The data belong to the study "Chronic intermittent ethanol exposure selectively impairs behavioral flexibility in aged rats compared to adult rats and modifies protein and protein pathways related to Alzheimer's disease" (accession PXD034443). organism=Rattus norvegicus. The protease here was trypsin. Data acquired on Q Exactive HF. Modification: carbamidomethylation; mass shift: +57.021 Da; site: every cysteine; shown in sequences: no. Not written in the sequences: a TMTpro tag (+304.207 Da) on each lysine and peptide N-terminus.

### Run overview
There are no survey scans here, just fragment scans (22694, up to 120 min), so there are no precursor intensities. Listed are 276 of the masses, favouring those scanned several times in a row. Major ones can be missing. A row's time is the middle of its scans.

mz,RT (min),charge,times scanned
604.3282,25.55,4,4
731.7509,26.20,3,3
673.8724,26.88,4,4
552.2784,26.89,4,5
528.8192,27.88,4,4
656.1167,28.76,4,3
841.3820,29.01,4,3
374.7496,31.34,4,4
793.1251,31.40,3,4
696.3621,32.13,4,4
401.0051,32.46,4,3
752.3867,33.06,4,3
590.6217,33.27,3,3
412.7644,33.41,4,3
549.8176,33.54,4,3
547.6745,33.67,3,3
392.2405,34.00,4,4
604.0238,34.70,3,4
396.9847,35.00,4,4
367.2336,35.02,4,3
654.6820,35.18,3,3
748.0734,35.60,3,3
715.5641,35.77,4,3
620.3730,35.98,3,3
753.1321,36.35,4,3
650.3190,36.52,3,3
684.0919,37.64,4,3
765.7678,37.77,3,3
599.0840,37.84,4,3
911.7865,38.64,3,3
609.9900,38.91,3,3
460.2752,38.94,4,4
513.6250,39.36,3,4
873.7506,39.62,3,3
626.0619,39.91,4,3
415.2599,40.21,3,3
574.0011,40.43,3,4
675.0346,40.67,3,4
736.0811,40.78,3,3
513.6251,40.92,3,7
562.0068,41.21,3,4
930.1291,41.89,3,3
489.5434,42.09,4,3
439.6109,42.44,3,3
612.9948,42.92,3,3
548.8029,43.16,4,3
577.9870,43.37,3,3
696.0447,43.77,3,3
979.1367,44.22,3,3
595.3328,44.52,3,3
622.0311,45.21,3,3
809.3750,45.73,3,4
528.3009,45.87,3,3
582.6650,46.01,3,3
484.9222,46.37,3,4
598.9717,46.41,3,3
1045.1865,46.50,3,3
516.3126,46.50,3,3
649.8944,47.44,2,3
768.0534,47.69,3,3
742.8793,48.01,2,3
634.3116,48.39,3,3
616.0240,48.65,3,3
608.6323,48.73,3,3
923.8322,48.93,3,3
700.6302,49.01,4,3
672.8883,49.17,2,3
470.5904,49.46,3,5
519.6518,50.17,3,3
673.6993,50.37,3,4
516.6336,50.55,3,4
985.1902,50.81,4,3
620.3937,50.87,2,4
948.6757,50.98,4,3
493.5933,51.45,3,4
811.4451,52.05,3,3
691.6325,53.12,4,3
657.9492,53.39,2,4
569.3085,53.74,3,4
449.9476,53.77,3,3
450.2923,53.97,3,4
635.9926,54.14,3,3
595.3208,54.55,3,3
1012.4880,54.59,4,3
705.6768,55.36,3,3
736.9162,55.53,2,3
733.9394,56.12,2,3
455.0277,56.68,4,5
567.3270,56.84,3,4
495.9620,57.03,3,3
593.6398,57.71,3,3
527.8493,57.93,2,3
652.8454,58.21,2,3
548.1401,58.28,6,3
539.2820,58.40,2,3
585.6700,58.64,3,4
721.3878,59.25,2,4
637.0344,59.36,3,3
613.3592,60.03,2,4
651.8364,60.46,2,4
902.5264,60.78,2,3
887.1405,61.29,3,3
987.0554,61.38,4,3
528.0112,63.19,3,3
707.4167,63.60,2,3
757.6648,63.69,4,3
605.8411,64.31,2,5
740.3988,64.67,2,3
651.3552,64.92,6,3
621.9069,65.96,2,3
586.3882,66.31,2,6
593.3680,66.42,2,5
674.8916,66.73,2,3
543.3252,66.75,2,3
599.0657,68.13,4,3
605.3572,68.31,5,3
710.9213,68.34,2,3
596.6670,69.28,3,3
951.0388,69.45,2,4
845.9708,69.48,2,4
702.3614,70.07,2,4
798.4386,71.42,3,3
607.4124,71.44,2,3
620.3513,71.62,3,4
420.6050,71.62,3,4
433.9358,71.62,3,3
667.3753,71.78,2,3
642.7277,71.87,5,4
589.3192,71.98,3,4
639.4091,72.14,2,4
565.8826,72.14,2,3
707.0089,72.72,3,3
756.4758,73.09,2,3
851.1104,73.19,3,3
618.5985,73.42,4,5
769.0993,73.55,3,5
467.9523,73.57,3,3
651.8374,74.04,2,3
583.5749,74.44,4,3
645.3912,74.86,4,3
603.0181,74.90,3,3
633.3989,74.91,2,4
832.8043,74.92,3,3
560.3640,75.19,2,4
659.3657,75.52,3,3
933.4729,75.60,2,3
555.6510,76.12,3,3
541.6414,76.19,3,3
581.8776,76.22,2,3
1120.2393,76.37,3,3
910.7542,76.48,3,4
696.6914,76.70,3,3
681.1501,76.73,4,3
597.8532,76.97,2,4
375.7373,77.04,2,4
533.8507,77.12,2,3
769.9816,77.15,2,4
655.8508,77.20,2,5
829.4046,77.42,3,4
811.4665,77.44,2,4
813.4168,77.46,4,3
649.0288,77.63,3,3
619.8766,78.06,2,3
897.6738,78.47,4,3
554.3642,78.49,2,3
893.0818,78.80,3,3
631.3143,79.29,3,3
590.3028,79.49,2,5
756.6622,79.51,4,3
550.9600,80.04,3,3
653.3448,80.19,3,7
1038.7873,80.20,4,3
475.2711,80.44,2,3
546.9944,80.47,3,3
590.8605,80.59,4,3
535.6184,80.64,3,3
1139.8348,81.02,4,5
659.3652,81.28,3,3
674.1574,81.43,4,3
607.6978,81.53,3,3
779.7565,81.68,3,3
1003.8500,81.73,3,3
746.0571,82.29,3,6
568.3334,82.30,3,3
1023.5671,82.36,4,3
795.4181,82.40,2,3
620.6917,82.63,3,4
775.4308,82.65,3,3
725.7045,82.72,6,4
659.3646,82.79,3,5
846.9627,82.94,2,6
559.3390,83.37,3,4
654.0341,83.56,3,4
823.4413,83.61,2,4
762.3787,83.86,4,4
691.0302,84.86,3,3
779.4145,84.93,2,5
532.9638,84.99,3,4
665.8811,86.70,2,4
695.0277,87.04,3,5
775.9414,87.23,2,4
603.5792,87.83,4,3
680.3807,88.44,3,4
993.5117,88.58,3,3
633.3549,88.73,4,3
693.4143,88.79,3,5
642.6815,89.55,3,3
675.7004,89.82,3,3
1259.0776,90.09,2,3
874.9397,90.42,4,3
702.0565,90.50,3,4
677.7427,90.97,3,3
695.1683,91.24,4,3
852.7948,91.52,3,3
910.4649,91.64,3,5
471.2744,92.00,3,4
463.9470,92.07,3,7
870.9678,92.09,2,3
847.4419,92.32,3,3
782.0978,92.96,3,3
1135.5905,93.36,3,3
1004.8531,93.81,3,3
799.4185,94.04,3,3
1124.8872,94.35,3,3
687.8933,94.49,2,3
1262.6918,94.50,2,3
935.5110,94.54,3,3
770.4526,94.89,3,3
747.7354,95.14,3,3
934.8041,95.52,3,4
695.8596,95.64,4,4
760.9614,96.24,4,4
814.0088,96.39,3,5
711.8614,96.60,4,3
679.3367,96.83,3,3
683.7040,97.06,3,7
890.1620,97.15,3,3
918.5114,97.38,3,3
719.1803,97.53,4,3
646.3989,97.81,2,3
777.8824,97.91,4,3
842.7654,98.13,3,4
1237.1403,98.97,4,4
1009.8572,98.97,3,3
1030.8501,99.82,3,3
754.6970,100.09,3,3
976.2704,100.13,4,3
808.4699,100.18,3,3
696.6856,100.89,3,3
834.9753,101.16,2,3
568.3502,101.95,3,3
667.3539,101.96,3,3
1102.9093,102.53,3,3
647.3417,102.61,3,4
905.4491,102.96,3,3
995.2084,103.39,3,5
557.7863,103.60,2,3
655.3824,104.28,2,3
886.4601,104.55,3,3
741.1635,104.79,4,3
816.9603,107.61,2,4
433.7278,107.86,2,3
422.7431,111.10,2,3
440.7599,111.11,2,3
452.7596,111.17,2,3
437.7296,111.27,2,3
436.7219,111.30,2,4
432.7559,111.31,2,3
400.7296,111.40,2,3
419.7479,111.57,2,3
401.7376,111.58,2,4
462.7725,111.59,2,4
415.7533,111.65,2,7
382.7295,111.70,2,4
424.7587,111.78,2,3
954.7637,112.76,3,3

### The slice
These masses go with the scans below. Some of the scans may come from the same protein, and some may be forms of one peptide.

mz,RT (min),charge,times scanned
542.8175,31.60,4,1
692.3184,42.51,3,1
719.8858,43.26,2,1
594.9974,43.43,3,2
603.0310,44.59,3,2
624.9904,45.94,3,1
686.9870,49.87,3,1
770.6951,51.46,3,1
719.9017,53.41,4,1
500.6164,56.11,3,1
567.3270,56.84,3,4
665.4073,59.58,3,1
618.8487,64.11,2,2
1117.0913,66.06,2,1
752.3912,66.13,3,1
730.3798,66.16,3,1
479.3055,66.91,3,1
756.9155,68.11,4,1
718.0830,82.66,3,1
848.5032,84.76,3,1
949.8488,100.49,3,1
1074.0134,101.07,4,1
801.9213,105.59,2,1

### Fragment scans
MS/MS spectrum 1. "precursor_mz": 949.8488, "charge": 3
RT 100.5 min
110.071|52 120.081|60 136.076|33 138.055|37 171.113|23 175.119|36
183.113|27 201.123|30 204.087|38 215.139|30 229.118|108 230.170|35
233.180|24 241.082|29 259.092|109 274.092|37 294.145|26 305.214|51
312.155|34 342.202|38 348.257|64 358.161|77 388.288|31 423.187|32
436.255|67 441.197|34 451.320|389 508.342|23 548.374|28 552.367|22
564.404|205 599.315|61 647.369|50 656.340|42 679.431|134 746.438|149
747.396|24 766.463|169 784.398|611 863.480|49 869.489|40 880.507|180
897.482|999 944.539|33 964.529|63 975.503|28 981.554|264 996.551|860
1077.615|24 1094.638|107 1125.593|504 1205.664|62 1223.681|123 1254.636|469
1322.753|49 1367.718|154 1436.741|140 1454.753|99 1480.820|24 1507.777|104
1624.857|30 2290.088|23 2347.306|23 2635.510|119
Annotation: 451.320 [y1]; 564.404 [y2]; 679.431 [y3]; 766.463 [y4]; 880.507 [y5]; 981.554 [y6]; 1094.638 [y7]; 1223.681 [y8]; 1322.753 [y9]; 1480.820 [y11]; 436.255 [b1]; 599.315 [b2]; 656.340 [b3]; 784.398 [b4]; 897.482 [b5]; 996.551 [b6]; 1125.593 [b7]; 1254.636 [b8]; 1367.718 [b9]; 1454.753 [b10]; 1624.857 [b12]; 863.480 [y5-NH3]; 964.529 [y6-NH3]; 1077.615 [y7-NH3]; 1205.664 [y8-H2O]; 1436.741 [b10-H2O]; 1507.777 [b11-H2O]; 869.489 [a5]; 171.113 [internal AV]; 183.113 [internal LS-H2O]; 201.123 [internal LS]; 215.139 [internal LT]; 229.118 [internal VE]; 241.082 [internal EE-H2O]; 259.092 [internal EE]; 342.202 [internal IVE]; 358.161 [internal VEE]; 136.076 [imm(Y)]; 305.214 [tag ion]
What it could be:
#1 MYGQIVEELSAVELTNSDIK 0.99
Protein: Human immunodeficiency virus type I enhancer-binding protein 2 homolog (Hivep2, Q00900)

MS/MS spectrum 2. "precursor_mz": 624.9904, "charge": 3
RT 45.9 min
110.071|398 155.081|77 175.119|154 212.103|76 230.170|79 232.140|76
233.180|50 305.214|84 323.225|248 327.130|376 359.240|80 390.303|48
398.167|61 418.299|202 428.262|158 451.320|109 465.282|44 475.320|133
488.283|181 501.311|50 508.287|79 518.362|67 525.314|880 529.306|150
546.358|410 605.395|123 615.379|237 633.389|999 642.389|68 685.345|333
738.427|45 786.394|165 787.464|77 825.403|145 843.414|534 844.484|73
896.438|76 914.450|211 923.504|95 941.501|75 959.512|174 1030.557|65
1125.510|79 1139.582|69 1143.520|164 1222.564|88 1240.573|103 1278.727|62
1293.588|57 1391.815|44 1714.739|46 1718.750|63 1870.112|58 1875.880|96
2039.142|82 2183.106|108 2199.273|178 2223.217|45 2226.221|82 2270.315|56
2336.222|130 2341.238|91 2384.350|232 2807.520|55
Annotation: 175.119 [y1]; 232.140 [y2]; 428.262 [y4]; 525.314 [y5]; 685.345 [y6]; 786.394 [y7]; 843.414 [y8]; 914.450 [y9]; 1143.520 [y12]; 1240.573 [y13]; 418.299 [b1]; 475.320 [b2]; 546.358 [b3]; 633.389 [b4]; 787.464 [b6]; 844.484 [b7]; 959.512 [b8]; 1030.557 [b9]; 508.287 [y5-NH3]; 825.403 [y8-H2O]; 896.438 [y9-H2O]; 1125.510 [y12-H2O]; 1222.564 [y13-H2O]; 615.379 [b4-H2O]; 941.501 [b8-H2O]; 390.303 [a1]; 518.362 [a3]; 605.395 [a4]; 155.081 [internal PG]; 212.103 [internal PGG]; 327.130 [internal PGGD]; 398.167 [internal PGGDA]; 305.214 [tag ion]
What it could be:
#1 LGASPGGDAGTCPPVGR 0.99
Protein: Cortactin-binding protein 2 (Cttnbp2, Q2IBD4)

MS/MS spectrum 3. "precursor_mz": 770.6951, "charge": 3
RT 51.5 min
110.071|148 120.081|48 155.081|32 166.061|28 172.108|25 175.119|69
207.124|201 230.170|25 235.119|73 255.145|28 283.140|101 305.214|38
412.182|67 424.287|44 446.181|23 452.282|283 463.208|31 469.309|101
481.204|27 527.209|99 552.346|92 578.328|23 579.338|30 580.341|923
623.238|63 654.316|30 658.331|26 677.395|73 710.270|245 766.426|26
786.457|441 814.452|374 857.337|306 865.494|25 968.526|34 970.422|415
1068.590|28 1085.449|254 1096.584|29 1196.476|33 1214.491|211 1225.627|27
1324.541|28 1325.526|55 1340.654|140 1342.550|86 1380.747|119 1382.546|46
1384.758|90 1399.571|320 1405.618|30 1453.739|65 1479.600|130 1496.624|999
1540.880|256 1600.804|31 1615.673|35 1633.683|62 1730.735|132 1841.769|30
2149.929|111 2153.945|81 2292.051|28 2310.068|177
Annotation: 175.119 [y1]; 463.208 [y3]; 623.238 [y4]; 710.270 [y5]; 857.337 [y6]; 970.422 [y7]; 1085.449 [y8]; 1214.491 [y9]; 1342.550 [y10]; 1399.571 [y11]; 1496.624 [y12]; 1633.683 [y13]; 1730.735 [y14]; 452.282 [b1]; 580.341 [b2]; 677.395 [b3]; 814.452 [b4]; 968.526 [b6]; 1096.584 [b7]; 1225.627 [b8]; 1340.654 [b9]; 1453.739 [b10]; 1600.804 [b11]; 446.181 [y3-NH3]; 1196.476 [y9-H2O]; 1324.541 [y10-H2O]; 1325.526 [y10-NH3]; 1382.546 [y11-NH3]; 1479.600 [y12-NH3]; 1615.673 [y13-H2O]; 1841.769 [y15-NH3]; 424.287 [a1]; 552.346 [a2]; 786.457 [a4]; 1068.590 [a7]; 2310.068 [precursor]; 155.081 [internal PG]; 207.124 [internal PH-CO]; 235.119 [internal PH]; 283.140 [internal PGQ]; 412.182 [internal PGQE]; 527.209 [internal PGQED]; 110.071 [imm(H)]; 120.081 [imm(F)]; 305.214 [tag ion]
What it could be:
#1 FQPHPGQEDLFSCCQR 0.99
Protein: Major facilitator superfamily domain-containing protein 4A (Mfsd4a, A0A0G2K6P5)

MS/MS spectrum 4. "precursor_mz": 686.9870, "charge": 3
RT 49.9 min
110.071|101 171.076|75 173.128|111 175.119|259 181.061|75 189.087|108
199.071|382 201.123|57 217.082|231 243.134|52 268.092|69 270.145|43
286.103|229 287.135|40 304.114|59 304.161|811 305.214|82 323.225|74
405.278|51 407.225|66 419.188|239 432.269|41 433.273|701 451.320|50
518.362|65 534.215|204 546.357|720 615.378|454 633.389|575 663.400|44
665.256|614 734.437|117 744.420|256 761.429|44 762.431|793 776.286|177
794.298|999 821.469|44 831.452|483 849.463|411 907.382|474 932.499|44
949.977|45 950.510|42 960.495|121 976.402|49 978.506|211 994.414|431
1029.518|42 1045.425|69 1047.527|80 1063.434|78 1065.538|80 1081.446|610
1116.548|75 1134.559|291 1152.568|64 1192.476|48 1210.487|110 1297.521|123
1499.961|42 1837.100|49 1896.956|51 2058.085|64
Annotation: 175.119 [y1]; 304.161 [y2]; 419.188 [y3]; 534.215 [y4]; 665.256 [y5]; 794.298 [y6]; 907.382 [y7]; 994.414 [y8]; 1081.446 [y9]; 1210.487 [y10]; 1297.521 [y11]; 433.273 [b1]; 546.357 [b2]; 633.389 [b3]; 762.431 [b4]; 849.463 [b5]; 978.506 [b6]; 1065.538 [b7]; 1152.568 [b8]; 287.135 [y2-NH3]; 776.286 [y6-H2O]; 976.402 [y8-H2O]; 1063.434 [y9-H2O]; 1192.476 [y10-H2O]; 615.378 [b3-H2O]; 744.420 [b4-H2O]; 831.452 [b5-H2O]; 960.495 [b6-H2O]; 1047.527 [b7-H2O]; 1134.559 [b8-H2O]; 405.278 [a1]; 518.362 [a2]; 734.437 [a4]; 821.469 [a5]; 950.510 [a6]; 173.128 [internal LS-CO]; 189.087 [internal SE-CO]; 199.071 [internal SE-H2O]; 201.123 [internal LS]; 217.082 [internal SE]; 243.134 [internal LE]; 286.103 [internal SES-H2O]; 304.114 [internal SES]; 305.214 [tag ion]
What it could be:
#1 QLSESESSLEMDDER 0.99
Protein: Coiled-coil domain containing 6 (Ccdc6, D4AEK9)

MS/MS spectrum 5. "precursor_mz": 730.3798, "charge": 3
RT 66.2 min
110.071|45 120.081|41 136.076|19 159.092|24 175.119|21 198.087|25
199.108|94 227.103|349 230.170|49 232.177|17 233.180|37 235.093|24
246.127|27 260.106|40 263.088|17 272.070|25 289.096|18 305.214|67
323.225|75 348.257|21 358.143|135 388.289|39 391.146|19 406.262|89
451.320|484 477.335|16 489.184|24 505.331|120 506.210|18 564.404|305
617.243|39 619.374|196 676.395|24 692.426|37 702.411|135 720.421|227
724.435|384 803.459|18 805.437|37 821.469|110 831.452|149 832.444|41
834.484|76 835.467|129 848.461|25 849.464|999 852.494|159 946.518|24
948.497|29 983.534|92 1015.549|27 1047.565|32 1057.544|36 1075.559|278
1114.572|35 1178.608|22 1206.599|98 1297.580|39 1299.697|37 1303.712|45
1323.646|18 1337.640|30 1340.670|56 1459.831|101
Annotation: 451.320 [y1]; 564.404 [y2]; 724.435 [y3]; 852.494 [y4]; 983.534 [y5]; 1114.572 [y6]; 1340.670 [y8]; 406.262 [b1]; 505.331 [b2]; 619.374 [b3]; 720.421 [b4]; 849.464 [b5]; 946.518 [b6]; 1075.559 [b7]; 1206.599 [b8]; 1337.640 [b9]; 834.484 [y4-H2O]; 835.467 [y4-NH3]; 1323.646 [y8-NH3]; 702.411 [b4-H2O]; 831.452 [b5-H2O]; 832.444 [b5-NH3]; 1057.544 [b7-H2O]; 477.335 [a2]; 692.426 [a4]; 821.469 [a5]; 1047.565 [a7]; 1178.608 [a8]; 199.108 [internal EP-CO]; 227.103 [internal EP]; 235.093 [internal MM-CO]; 260.106 [internal MQ]; 263.088 [internal MM]; 289.096 [internal QC]; 358.143 [internal PEM]; 391.146 [internal MMQ]; 489.184 [internal PEMM]; 617.243 [internal PEMMQ]; 305.214 [tag ion]
What it could be:
#1 TVNTEPEMMQCLK 0.99
Protein: Kinesin-like protein KIF21A (Kif21a, D3ZCG2)

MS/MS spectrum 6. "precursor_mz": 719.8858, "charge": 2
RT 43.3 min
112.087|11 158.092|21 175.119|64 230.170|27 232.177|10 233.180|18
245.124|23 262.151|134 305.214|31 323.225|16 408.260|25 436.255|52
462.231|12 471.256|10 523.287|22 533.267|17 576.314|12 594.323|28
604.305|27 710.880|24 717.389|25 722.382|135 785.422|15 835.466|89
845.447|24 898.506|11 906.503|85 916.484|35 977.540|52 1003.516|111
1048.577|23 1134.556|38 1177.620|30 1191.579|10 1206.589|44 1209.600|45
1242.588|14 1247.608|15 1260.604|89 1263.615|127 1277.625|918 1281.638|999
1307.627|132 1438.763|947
Annotation: 175.119 [y1]; 262.151 [y2]; 462.231 [y4]; 533.267 [y5]; 604.305 [y6]; 717.389 [y7]; 845.447 [y8]; 916.484 [y9]; 1003.516 [y10]; 436.255 [b1]; 523.287 [b2]; 594.323 [b3]; 722.382 [b4]; 835.466 [b5]; 906.503 [b6]; 977.540 [b7]; 1048.577 [b8]; 1177.620 [b9]; 158.092 [y1-NH3]; 245.124 [y2-NH3]; 576.314 [b3-H2O]; 408.260 [a1]; 710.880 [precursor-H2O 2+]; 1438.763 [precursor]; 112.087 [imm(R-NH3)]; 305.214 [tag ion]
What it could be:
#1 MSAQLAAAESR 0.99
Protein: Cortactin-binding protein 2 (Cttnbp2, Q2IBD4)

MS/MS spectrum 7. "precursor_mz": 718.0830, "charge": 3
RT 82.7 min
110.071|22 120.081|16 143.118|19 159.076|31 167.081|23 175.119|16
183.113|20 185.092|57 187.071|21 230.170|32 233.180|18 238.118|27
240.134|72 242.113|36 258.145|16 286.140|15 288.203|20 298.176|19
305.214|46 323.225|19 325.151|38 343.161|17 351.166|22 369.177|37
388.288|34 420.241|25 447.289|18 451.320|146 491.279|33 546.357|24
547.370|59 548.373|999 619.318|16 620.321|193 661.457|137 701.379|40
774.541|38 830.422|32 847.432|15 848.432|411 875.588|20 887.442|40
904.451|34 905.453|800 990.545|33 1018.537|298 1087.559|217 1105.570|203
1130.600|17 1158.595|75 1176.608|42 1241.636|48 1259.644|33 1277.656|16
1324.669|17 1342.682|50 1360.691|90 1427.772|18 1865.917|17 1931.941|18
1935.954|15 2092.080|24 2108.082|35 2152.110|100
Annotation: 451.320 [y1]; 548.373 [y2]; 661.457 [y3]; 774.541 [y4]; 875.588 [y5]; 420.241 [b1]; 491.279 [b2]; 620.321 [b3]; 848.432 [b5]; 905.453 [b6]; 1018.537 [b7]; 1105.570 [b8]; 1176.608 [b9]; 1277.656 [b10]; 701.379 [b4-H2O]; 830.422 [b5-H2O]; 887.442 [b6-H2O]; 1087.559 [b8-H2O]; 1158.595 [b9-H2O]; 1259.644 [b10-H2O]; 1360.691 [b11-H2O]; 990.545 [a7]; 159.076 [internal SA]; 187.071 [internal EG]; 240.134 [internal GLS-H2O]; 258.145 [internal GLS]; 286.140 [internal VEG]; 305.214 [tag ion]
What it could be:
#1 DAEVEGLSATTLLPK 0.99
Protein: Prenylated Rab acceptor protein 1 (Rabac1, O35394)

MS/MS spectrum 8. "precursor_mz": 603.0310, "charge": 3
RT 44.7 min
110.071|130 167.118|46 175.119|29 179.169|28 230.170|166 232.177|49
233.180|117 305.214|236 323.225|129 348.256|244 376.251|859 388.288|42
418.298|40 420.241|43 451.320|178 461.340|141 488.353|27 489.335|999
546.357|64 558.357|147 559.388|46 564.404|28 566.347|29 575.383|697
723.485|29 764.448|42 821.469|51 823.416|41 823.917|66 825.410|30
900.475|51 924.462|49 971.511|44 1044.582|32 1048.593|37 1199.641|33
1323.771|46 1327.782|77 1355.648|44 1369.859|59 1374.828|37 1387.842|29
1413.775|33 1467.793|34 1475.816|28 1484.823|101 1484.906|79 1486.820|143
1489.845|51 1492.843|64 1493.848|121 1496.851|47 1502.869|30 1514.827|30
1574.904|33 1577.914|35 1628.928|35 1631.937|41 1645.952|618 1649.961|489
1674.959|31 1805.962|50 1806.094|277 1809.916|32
Annotation: 451.320 [y1]; 1387.842 [y6]; 420.241 [b1]; 924.462 [b5]; 305.214 [tag ion]
What it could be:
#1 DEEFVKK 0.90
Protein: Myelin expression factor 2 (Myef2, A0A0G2K402)

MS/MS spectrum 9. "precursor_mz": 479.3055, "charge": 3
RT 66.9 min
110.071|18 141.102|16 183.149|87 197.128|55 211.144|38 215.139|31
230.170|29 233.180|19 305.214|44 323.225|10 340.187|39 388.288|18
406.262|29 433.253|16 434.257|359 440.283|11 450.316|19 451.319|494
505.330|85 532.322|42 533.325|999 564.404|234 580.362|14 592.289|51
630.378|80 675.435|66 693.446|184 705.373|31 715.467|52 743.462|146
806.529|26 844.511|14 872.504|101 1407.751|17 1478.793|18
Annotation: 451.319 [y1]; 564.404 [y2]; 693.446 [y3]; 806.529 [y4]; 434.257 [b1]; 533.325 [b2]; 630.378 [b3]; 743.462 [b4]; 872.504 [b5]; 675.435 [y3-H2O]; 406.262 [a1]; 505.330 [a2]; 715.467 [a4]; 844.511 [a5]; 183.149 [internal PI-CO]; 197.128 [internal VP]; 211.144 [internal PI]; 340.187 [internal PIE]; 305.214 [tag ion]
What it could be:
#1 EVPIEIK 0.99
Protein: Acyl-coenzyme A thioesterase 8 (Acot8, Q8VHK0)

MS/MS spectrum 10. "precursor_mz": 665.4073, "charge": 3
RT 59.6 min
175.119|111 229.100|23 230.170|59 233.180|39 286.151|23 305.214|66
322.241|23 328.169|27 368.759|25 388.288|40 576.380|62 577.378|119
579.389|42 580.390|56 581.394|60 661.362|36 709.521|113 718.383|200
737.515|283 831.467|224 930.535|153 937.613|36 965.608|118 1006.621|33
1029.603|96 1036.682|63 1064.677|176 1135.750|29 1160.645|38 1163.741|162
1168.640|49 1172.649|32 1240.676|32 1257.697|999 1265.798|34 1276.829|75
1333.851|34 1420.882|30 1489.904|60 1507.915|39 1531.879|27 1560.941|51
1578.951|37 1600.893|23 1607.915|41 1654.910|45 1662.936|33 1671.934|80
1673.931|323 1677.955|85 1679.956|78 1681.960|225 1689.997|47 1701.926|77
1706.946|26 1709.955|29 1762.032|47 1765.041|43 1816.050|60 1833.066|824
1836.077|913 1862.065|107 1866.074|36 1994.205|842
Annotation: 175.119 [y1]; 661.362 [y6]; 718.383 [y7]; 831.467 [y8]; 930.535 [y9]; 1029.603 [y10]; 1160.645 [y11]; 1257.697 [y12]; 737.515 [b1]; 965.608 [b3]; 1064.677 [b4]; 1163.741 [b5]; 1276.829 [b6]; 1333.851 [b7]; 1420.882 [b8]; 1507.915 [b9]; 1578.951 [b10]; 286.151 [y2-NH3]; 1240.676 [y12-NH3]; 1489.904 [b9-H2O]; 1560.941 [b10-H2O]; 709.521 [a1]; 937.613 [a3]; 1036.682 [a4]; 1135.750 [a5]; 1994.205 [precursor]; 328.169 [internal PMV]; 305.214 [tag ion]
What it could be:
#1 KPMVVLGSSALQR 0.99
Protein: NADH-ubiquinone oxidoreductase 75 kDa subunit, mitochondrial (Ndufs1, Q66HF1)

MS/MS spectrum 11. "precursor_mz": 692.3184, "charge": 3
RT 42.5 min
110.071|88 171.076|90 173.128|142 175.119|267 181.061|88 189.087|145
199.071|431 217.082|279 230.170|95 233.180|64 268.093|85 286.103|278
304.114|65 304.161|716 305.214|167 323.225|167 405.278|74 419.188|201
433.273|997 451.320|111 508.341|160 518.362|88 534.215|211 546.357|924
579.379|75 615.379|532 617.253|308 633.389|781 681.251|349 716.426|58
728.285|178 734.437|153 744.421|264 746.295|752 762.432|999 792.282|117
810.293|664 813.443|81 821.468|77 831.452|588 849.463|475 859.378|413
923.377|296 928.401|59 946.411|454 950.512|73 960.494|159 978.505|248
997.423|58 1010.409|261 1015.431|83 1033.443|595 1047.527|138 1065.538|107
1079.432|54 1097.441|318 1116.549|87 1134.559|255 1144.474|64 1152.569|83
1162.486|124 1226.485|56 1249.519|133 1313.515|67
Compared with scan 4, the neutral mass is about 15.99 Da heavier. Shared peaks include scan 4's b5, b6, b7, b8, y1, y2, y3 and y4. Shifted by that mass: scan 4's y5 to 681.251, y6 to 810.293, y7 to 923.377, y8 to 1010.409, y9 to 1097.441.
Annotation: 175.119 [y1]; 304.161 [y2]; 419.188 [y3]; 534.215 [y4]; 681.251 [y5]; 810.293 [y6]; 923.377 [y7]; 1010.409 [y8]; 1097.441 [y9]; 1226.485 [y10]; 1313.515 [y11]; 433.273 [b1]; 546.357 [b2]; 633.389 [b3]; 762.432 [b4]; 849.463 [b5]; 978.505 [b6]; 1065.538 [b7]; 1152.569 [b8]; 617.253 [y5-CH4SO]; 746.295 [y6-CH4SO]; 792.282 [y6-H2O]; 859.378 [y7-CH4SO]; 946.411 [y8-CH4SO]; 1033.443 [y9-CH4SO]; 1079.432 [y9-H2O]; 1162.486 [y10-CH4SO]; 1249.519 [y11-CH4SO]; 615.379 [b3-H2O]; 744.421 [b4-H2O]; 831.452 [b5-H2O]; 960.494 [b6-H2O]; 1047.527 [b7-H2O]; 1134.559 [b8-H2O]; 405.278 [a1]; 518.362 [a2]; 734.437 [a4]; 821.468 [a5]; 950.512 [a6]; 189.087 [internal SE-CO]; 199.071 [internal SE-H2O]; 217.082 [internal SE]; 286.103 [internal SES-H2O]; 304.114 [internal SES]; 305.214 [tag ion]
What it could be:
#1 QLSESESSLEM[+15.9949]DDER 0.99
Protein: Coiled-coil domain containing 6 (Ccdc6, D4AEK9)

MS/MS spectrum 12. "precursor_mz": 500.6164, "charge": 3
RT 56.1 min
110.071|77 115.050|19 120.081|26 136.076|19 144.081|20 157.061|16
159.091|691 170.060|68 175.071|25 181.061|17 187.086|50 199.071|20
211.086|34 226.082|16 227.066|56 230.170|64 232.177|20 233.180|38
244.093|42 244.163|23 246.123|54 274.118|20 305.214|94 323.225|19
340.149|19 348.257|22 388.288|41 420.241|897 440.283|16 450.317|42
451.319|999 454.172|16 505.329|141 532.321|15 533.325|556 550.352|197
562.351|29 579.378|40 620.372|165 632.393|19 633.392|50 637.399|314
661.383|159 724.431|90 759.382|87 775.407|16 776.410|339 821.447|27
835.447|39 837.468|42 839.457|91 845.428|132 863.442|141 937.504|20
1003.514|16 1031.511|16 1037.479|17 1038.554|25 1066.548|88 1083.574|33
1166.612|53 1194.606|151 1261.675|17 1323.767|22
Annotation: 451.319 [y1]; 637.399 [y2]; 724.431 [y3]; 839.457 [y4]; 420.241 [b1]; 533.325 [b2]; 661.383 [b3]; 776.410 [b4]; 863.442 [b5]; 620.372 [y2-NH3]; 821.447 [y4-H2O]; 759.382 [b4-NH3]; 845.428 [b5-H2O]; 1031.511 [b6-H2O]; 505.329 [a2]; 633.392 [a3]; 835.447 [a5]; 244.093 [internal QD]; 246.123 [internal SW-CO]; 274.118 [internal SW]; 159.091 [imm(W)]; 305.214 [tag ion]
What it could be:
#1 DIQDSWK 0.99
Protein: Alpha-N-acetylgalactosaminidase (Naga, Q66H12)

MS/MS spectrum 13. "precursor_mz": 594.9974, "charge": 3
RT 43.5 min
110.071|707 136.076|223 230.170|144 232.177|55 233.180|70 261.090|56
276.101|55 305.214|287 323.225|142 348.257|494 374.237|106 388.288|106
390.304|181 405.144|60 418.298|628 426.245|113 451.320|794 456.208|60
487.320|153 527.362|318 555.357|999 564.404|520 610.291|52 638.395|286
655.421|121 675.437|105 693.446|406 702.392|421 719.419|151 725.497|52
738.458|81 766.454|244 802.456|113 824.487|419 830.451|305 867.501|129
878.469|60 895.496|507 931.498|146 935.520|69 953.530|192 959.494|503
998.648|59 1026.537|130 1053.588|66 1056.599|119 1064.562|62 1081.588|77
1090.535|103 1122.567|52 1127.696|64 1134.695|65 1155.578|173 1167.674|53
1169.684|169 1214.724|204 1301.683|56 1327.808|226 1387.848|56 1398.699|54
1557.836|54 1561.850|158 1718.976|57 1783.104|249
Annotation: 451.320 [y1]; 564.404 [y2]; 693.446 [y3]; 824.487 [y4]; 953.530 [y5]; 1081.588 [y6]; 418.298 [b1]; 555.357 [b2]; 702.392 [b3]; 830.451 [b4]; 959.494 [b5]; 1090.535 [b6]; 610.291 [b7 2+]; 675.437 [y3-H2O]; 935.520 [y5-H2O]; 1064.562 [y6-NH3]; 1301.683 [y8-CH4SO]; 638.395 [b3-CH4SO]; 766.454 [b4-CH4SO]; 895.496 [b5-CH4SO]; 1026.537 [b6-CH4SO]; 1155.578 [b7-CH4SO]; 390.304 [a1]; 527.362 [a2]; 802.456 [a4]; 931.498 [a5]; 261.090 [internal EM]; 276.101 [internal M[+15.9949]Q]; 405.144 [internal M[+15.9949]QE]; 110.071 [imm(H)]; 305.214 [tag ion]
What it could be:
#1 IHM[+15.9949]QEMELK 0.99
Protein: RALBP1 associated Eps domain containing 1 (Reps1, A0ABK0LDV5)

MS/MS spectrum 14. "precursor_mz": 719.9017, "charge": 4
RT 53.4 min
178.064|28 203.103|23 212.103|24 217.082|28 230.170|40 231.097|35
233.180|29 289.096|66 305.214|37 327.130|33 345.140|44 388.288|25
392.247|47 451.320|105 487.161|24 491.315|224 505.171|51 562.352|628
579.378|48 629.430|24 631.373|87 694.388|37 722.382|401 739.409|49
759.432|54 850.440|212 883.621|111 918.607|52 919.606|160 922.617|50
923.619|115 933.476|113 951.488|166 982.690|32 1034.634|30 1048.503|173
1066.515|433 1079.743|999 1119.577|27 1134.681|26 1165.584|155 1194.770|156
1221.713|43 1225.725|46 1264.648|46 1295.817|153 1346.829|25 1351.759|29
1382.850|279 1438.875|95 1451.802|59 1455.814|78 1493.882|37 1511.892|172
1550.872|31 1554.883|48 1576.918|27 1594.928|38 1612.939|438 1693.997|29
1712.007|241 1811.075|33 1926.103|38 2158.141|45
Annotation: 451.320 [y1]; 883.621 [y2]; 982.690 [y3]; 1079.743 [y4]; 1194.770 [y5]; 1295.817 [y6]; 1382.850 [y7]; 1511.892 [y8]; 1612.939 [y9]; 1712.007 [y10]; 1811.075 [y11]; 1926.103 [y12]; 392.247 [b1]; 491.315 [b2]; 562.352 [b3]; 722.382 [b4]; 850.440 [b5]; 951.488 [b6]; 1066.515 [b7]; 1165.584 [b8]; 1264.648 [b9]; 1493.882 [y8-H2O]; 1594.928 [y9-H2O]; 1693.997 [y10-H2O]; 933.476 [b6-H2O]; 1048.503 [b7-H2O]; 694.388 [a4]; 203.103 [internal TE-CO]; 217.082 [internal TD]; 231.097 [internal TE]; 289.096 [internal CQ]; 327.130 [internal QTD-H2O]; 345.140 [internal QTD]; 505.171 [internal CQTD]; 629.430 [internal PVK]; 305.214 [tag ion]
What it could be:
#1 SVACQTDVVTESTDPVKK 0.99
Protein: Cortactin-binding protein 2 (Cttnbp2, Q2IBD4)

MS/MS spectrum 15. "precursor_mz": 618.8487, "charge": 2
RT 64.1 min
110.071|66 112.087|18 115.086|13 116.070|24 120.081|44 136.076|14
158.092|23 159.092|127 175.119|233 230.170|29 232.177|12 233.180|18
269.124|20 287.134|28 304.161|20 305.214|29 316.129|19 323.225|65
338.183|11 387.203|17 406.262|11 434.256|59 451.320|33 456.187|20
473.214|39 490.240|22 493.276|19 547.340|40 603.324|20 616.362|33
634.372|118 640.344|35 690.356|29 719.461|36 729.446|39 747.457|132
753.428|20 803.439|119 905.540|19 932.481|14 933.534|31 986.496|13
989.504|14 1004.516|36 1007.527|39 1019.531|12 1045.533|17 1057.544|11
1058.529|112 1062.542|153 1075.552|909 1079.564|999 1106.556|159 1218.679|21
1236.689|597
Annotation: 175.119 [y1]; 304.161 [y2]; 490.240 [y3]; 603.324 [y4]; 690.356 [y5]; 803.439 [y6]; 434.256 [b1]; 547.340 [b2]; 634.372 [b3]; 747.457 [b4]; 933.534 [b5]; 158.092 [y1-NH3]; 287.134 [y2-NH3]; 473.214 [y3-NH3]; 616.362 [b3-H2O]; 729.446 [b4-H2O]; 406.262 [a1]; 719.461 [a4]; 905.540 [a5]; 1236.689 [precursor]; 387.203 [internal SLW]; 112.087 [imm(R-NH3)]; 159.092 [imm(W)]; 305.214 [tag ion]
What it could be:
#1 EISLWER 0.90
#2 ELSLWER 0.10
Protein: Mucolipin TRP cation channel 1 (Mcoln1, A0A8I6AQ69)

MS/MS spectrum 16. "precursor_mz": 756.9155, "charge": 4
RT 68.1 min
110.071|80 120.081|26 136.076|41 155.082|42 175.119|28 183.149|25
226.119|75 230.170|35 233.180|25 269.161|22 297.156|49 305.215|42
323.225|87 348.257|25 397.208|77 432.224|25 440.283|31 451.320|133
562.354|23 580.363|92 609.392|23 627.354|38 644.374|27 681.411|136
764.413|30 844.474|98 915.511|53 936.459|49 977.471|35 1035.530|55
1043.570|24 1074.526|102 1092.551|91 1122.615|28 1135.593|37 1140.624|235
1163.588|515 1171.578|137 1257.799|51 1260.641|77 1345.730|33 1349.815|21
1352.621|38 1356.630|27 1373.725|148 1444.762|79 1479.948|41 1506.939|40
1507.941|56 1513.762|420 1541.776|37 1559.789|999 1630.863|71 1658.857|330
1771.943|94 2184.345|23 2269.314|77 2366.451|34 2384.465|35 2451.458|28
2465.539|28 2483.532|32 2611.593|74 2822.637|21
Annotation: 451.320 [y1]; 580.363 [y2]; 681.411 [y3]; 844.474 [y4]; 915.511 [y5]; 1043.570 [y7]; 1140.624 [y8]; 627.354 [b3]; 764.413 [b4]; 936.459 [b6]; 1035.530 [b7]; 1092.551 [b8]; 1163.588 [b9]; 1260.641 [b10]; 1373.725 [b11]; 1444.762 [b12]; 1559.789 [b13]; 1658.857 [b14]; 1771.943 [b15]; 562.354 [y2-H2O]; 1122.615 [y8-H2O]; 1541.776 [b13-H2O]; 1135.593 [a9]; 1345.730 [a11]; 1630.863 [a14]; 155.082 [internal PG]; 226.119 [internal GAP]; 297.156 [internal PGAA]; 397.208 [internal PIAD]; 110.071 [imm(H)]; 136.076 [imm(Y)]; 305.215 [tag ion]
What it could be:
#1 QGHHGDVGAPIADVILPGAAYTEK 0.99
Protein: NADH-ubiquinone oxidoreductase 75 kDa subunit, mitochondrial (Ndufs1, Q66HF1)

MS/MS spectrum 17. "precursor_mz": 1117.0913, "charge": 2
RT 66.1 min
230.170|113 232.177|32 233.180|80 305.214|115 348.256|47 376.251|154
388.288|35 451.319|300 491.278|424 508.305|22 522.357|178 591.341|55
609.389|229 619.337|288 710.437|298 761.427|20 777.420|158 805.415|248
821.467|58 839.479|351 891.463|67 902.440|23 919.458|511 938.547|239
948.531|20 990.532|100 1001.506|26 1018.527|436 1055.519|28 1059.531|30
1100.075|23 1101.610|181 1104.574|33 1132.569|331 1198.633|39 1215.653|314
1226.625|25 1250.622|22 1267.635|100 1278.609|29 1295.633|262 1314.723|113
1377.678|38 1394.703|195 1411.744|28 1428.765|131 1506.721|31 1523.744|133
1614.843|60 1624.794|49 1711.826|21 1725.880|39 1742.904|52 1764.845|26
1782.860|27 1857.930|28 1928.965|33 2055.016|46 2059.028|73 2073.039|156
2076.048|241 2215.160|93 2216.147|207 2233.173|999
Annotation: 451.319 [y1]; 522.357 [y2]; 609.389 [y3]; 710.437 [y4]; 839.479 [y5]; 938.547 [y6]; 1101.610 [y7]; 1215.653 [y8]; 1314.723 [y9]; 1428.765 [y10]; 1614.843 [y11]; 1742.904 [y12]; 1857.930 [y13]; 376.251 [b1]; 491.278 [b2]; 619.337 [b3]; 805.415 [b4]; 919.458 [b5]; 1018.527 [b6]; 1132.569 [b7]; 1295.633 [b8]; 1394.703 [b9]; 1523.744 [b10]; 1624.794 [b11]; 1711.826 [b12]; 1782.860 [b13]; 821.467 [y5-H2O]; 1198.633 [y8-NH3]; 1411.744 [y10-NH3]; 1725.880 [y12-NH3]; 902.440 [b5-NH3]; 1001.506 [b6-NH3]; 1278.609 [b8-NH3]; 1377.678 [b9-NH3]; 1506.721 [b10-NH3]; 1764.845 [b13-H2O]; 348.256 [a1]; 591.341 [a3]; 777.420 [a4]; 891.463 [a5]; 990.532 [a6]; 1104.574 [a7]; 1267.635 [a8]; 2233.173 [precursor]; 305.214 [tag ion]
What it could be:
#1 ADQWNVNYVETSAK 0.99
Protein: Ras-related protein Ral-A (Rala, P63322)

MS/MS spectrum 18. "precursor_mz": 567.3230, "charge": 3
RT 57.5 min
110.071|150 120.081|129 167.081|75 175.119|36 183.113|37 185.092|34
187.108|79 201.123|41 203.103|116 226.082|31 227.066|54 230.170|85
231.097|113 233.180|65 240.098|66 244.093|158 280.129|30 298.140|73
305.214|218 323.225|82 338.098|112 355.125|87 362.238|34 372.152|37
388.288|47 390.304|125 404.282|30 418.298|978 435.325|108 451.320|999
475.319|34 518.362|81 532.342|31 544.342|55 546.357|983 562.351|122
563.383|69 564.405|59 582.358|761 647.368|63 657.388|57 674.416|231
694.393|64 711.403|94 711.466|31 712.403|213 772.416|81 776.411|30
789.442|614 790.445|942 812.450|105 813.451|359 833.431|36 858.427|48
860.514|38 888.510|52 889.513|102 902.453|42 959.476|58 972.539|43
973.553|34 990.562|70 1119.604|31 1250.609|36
Annotation: 451.320 [y1]; 582.358 [y2]; 711.403 [y3]; 812.450 [y4]; 418.298 [b1]; 546.357 [b2]; 674.416 [b3]; 789.442 [b4]; 888.510 [b5]; 657.388 [b3-NH3]; 772.416 [b4-NH3]; 972.539 [b6-NH3]; 390.304 [a1]; 518.362 [a2]; 860.514 [a5]; 183.113 [internal VT-H2O]; 201.123 [internal VT]; 203.103 [internal TE-CO]; 231.097 [internal TE]; 244.093 [internal QD]; 372.152 [internal QQD]; 305.214 [tag ion]
What it could be:
#1 LQQDVTEMK 0.99
Protein: Kinesin-like protein KIF21A (Kif21a, D3ZCG2)

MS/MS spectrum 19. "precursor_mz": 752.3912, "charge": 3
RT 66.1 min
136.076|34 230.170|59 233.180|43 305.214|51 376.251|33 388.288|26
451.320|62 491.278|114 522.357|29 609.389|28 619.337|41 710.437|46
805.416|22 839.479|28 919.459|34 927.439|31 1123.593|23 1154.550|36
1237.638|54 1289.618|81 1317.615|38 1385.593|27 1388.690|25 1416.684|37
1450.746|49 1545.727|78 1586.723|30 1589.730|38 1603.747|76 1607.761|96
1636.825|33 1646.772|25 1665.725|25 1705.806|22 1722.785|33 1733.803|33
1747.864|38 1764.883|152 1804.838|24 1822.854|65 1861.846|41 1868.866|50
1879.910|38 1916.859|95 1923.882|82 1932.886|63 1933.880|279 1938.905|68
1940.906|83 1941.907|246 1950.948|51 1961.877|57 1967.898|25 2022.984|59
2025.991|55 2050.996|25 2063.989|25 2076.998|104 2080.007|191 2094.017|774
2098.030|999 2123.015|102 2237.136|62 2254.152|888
Annotation: no assignments
What it could be: no peptide assigned

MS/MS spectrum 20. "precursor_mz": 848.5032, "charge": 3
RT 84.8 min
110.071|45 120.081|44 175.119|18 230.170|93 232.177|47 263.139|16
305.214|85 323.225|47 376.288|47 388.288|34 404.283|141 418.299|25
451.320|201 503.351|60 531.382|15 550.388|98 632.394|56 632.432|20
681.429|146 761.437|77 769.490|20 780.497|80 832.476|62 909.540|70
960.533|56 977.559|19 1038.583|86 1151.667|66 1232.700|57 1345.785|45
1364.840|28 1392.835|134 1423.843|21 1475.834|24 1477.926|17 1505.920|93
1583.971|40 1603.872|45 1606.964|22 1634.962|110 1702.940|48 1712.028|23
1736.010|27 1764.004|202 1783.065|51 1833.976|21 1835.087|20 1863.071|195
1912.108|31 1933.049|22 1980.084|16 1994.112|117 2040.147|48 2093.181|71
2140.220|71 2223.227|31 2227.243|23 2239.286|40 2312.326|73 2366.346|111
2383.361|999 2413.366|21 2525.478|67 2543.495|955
Annotation: 451.320 [y1]; 550.388 [y2]; 681.429 [y3]; 780.497 [y4]; 909.540 [y5]; 1038.583 [y6]; 1151.667 [y7]; 1583.971 [y8]; 1712.028 [y9]; 1783.065 [y10]; 1912.108 [y11]; 2140.220 [y13]; 404.283 [b1]; 503.351 [b2]; 632.394 [b3]; 761.437 [b4]; 832.476 [b5]; 960.533 [b6]; 1392.835 [b7]; 1505.920 [b8]; 1634.962 [b9]; 1764.004 [b10]; 1863.071 [b11]; 1994.112 [b12]; 2093.181 [b13]; 376.288 [a1]; 1364.840 [a7]; 1477.926 [a8]; 1606.964 [a9]; 1736.010 [a10]; 1835.087 [a11]; 2543.495 [precursor]; 305.214 [tag ion]
What it could be:
#1 VVEEAQKLEEVMVK 0.99
Protein: Cortactin-binding protein 2 (Cttnbp2, Q2IBD4)

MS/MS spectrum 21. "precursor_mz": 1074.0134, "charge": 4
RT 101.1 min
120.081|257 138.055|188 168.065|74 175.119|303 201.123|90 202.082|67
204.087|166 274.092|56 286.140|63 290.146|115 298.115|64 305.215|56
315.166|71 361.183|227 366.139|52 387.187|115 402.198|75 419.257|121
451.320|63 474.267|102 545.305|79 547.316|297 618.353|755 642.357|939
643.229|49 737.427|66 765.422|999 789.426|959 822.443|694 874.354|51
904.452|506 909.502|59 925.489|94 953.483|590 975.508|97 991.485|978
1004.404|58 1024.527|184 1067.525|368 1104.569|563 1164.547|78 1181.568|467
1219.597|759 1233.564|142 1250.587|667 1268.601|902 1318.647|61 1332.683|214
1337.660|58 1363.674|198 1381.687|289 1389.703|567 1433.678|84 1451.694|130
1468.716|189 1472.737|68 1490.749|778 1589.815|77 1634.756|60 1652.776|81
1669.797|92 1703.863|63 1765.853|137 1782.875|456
Annotation: 175.119 [y1]; 290.146 [y2]; 361.183 [y3]; 474.267 [y4]; 545.305 [y5]; 642.357 [y6]; 789.426 [y7]; 904.452 [y8]; 991.485 [y9]; 1104.569 [y10]; 1219.597 [y11]; 1332.683 [y12]; 1389.703 [y13]; 1490.749 [y14]; 1589.815 [y15]; 1703.863 [y16]; 419.257 [b1]; 547.316 [b2]; 618.353 [b3]; 765.422 [b4]; 822.443 [b5]; 953.483 [b6]; 1067.525 [b7]; 1181.568 [b8]; 1268.601 [b9]; 1381.687 [b10]; 1468.716 [b11]; 1669.797 [b13]; 1782.875 [b14]; 1472.737 [y14-H2O]; 1164.547 [b8-NH3]; 1250.587 [b9-H2O]; 1363.674 [b10-H2O]; 1451.694 [b11-NH3]; 1652.776 [b13-NH3]; 1765.853 [b14-NH3]; 737.427 [a4]; 925.489 [a6]; 201.123 [internal SL]; 202.082 [internal NS]; 286.140 [internal GLD]; 315.166 [internal NSL]; 387.187 [internal TGLD]; 402.198 [internal NSLS]; 120.081 [imm(F)]; 305.215 [tag ion]
What it could be:
#1 NQAFGMNNSLSSNIFNGTDGSENVTGLDLSDFPALADR 0.99
Protein: CCR4-NOT transcription complex, subunit 2 (Cnot2, A0A8I5Y9U2)

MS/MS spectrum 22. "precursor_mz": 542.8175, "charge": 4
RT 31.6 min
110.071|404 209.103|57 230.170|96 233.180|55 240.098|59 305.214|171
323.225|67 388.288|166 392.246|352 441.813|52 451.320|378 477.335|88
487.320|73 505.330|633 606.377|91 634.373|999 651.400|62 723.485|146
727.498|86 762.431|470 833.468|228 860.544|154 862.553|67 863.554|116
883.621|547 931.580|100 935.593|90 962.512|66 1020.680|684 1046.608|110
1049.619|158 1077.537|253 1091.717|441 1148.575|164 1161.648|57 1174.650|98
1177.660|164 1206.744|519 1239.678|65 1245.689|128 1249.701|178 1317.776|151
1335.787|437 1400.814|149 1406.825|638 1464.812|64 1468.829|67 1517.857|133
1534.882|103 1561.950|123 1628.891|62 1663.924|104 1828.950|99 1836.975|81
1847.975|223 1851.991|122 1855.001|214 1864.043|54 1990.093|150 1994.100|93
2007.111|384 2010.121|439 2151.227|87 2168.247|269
Annotation: 451.320 [y1]; 883.621 [y2]; 1020.680 [y3]; 1091.717 [y4]; 1206.744 [y5]; 1335.787 [y6]; 1406.825 [y7]; 1534.882 [y8]; 1663.924 [y9]; 392.246 [b1]; 505.330 [b2]; 634.373 [b3]; 762.431 [b4]; 833.468 [b5]; 962.512 [b6]; 1077.537 [b7]; 1148.575 [b8]; 1317.776 [y6-H2O]; 1517.857 [y8-NH3]; 487.320 [b2-H2O]; 477.335 [a2]; 606.377 [a3]; 2168.247 [precursor]; 209.103 [internal AH]; 110.071 [imm(H)]; 305.214 [tag ion]
What it could be:
#1 SIEQAEDAHKK 0.99
Protein: Human immunodeficiency virus type I enhancer-binding protein 2 homolog (Hivep2, Q00900)

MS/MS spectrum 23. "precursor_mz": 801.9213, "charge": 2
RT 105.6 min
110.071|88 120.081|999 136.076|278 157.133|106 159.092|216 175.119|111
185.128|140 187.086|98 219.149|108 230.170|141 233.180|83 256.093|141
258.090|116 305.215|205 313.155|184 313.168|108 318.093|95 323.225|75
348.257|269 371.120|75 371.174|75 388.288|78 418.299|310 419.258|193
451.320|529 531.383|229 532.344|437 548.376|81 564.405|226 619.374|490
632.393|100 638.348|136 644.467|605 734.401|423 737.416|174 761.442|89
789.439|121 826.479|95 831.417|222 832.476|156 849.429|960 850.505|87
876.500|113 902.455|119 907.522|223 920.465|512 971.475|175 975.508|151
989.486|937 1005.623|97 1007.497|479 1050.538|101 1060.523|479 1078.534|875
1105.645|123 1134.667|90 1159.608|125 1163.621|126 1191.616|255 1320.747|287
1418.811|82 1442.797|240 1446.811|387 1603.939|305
Annotation: 313.155 [y2]; 419.258 [b1]; 532.344 [b2]; 619.374 [b3]; 734.401 [b4]; 849.429 [b5]; 920.465 [b6]; 1007.497 [b7]; 1078.534 [b8]; 1191.616 [b9]; 831.417 [b5-H2O]; 902.455 [b6-H2O]; 989.486 [b7-H2O]; 1060.523 [b8-H2O]; 1050.538 [a8]; 1163.621 [a9]; 157.133 [internal AL-CO]; 185.128 [internal AL]; 318.093 [internal SDD]; 120.081 [imm(F)]; 305.215 [tag ion]
What it could be:
#1 NLSDDASALVFF 0.99
Protein: Alpha-N-acetylgalactosaminidase (Naga, Q66H12)

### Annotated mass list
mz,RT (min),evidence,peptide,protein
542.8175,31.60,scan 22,SIEQAEDAHKK,Hivep2
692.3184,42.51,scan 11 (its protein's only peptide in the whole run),QLSESESSLEM[+15.9949]DDER,Ccdc6 (rests on one peptide)
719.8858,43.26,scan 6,MSAQLAAAESR,Cttnbp2
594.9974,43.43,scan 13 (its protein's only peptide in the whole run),IHM[+15.9949]QEMELK,Reps1 (rests on one peptide)
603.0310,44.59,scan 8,DEEFVKK,Myef2
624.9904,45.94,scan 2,LGASPGGDAGTCPPVGR,Cttnbp2
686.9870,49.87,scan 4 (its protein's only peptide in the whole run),QLSESESSLEMDDER,Ccdc6 (rests on one peptide)
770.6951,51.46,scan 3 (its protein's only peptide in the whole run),FQPHPGQEDLFSCCQR,Mfsd4a (rests on one peptide)
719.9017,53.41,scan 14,SVACQTDVVTESTDPVKK,Cttnbp2
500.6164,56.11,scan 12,DIQDSWK,Naga
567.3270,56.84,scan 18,LQQDVTEMK,Kif21a
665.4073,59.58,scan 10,KPMVVLGSSALQR,Ndufs1
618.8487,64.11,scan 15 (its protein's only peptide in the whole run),EISLWER,Mcoln1 (rests on one peptide)
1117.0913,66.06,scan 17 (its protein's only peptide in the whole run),ADQWNVNYVETSAK,Rala (rests on one peptide)
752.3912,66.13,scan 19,unknown,-
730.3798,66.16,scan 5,TVNTEPEMMQCLK,Kif21a
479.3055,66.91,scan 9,EVPIEIK,Acot8
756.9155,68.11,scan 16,QGHHGDVGAPIADVILPGAAYTEK,Ndufs1
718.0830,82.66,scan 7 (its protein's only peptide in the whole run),DAEVEGLSATTLLPK,Rabac1 (rests on one peptide)
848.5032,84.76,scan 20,VVEEAQKLEEVMVK,Cttnbp2
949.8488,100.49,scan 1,MYGQIVEELSAVELTNSDIK,Hivep2
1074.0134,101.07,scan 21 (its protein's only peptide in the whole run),NQAFGMNNSLSSNIFNGTDGSENVTGLDLSDFPALADR,Cnot2 (rests on one peptide)
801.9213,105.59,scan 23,NLSDDASALVFF,Naga

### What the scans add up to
- Scans 1 and 22: 2 peptides of Human immunodeficiency virus type I enhancer-binding protein 2 homolog (Hivep2, Q00900). These scans cover residues 169-179 and 1460-1479 of its 2437 residues.
- Scans 2, 6, 14 and 20: 4 peptides of Cortactin-binding protein 2 (Cttnbp2, Q2IBD4). These scans cover residues 124-134, 184-197, 303-320 and 507-523 of its 1649 residues.
- Scans 5 and 18: 2 peptides of Kinesin-like protein KIF21A (Kif21a, D3ZCG2). These scans cover residues 194-206 and 761-769 of its 1672 residues.
- Scans 10 and 16: 2 peptides of NADH-ubiquinone oxidoreductase 75 kDa subunit, mitochondrial (Ndufs1, Q66HF1). These scans cover residues 471-483 and 569-592 of its 727 residues.
- Scans 12 and 23: 2 peptides of Alpha-N-acetylgalactosaminidase (Naga, Q66H12). These scans cover residues 217-223 and 330-341 of its 415 residues.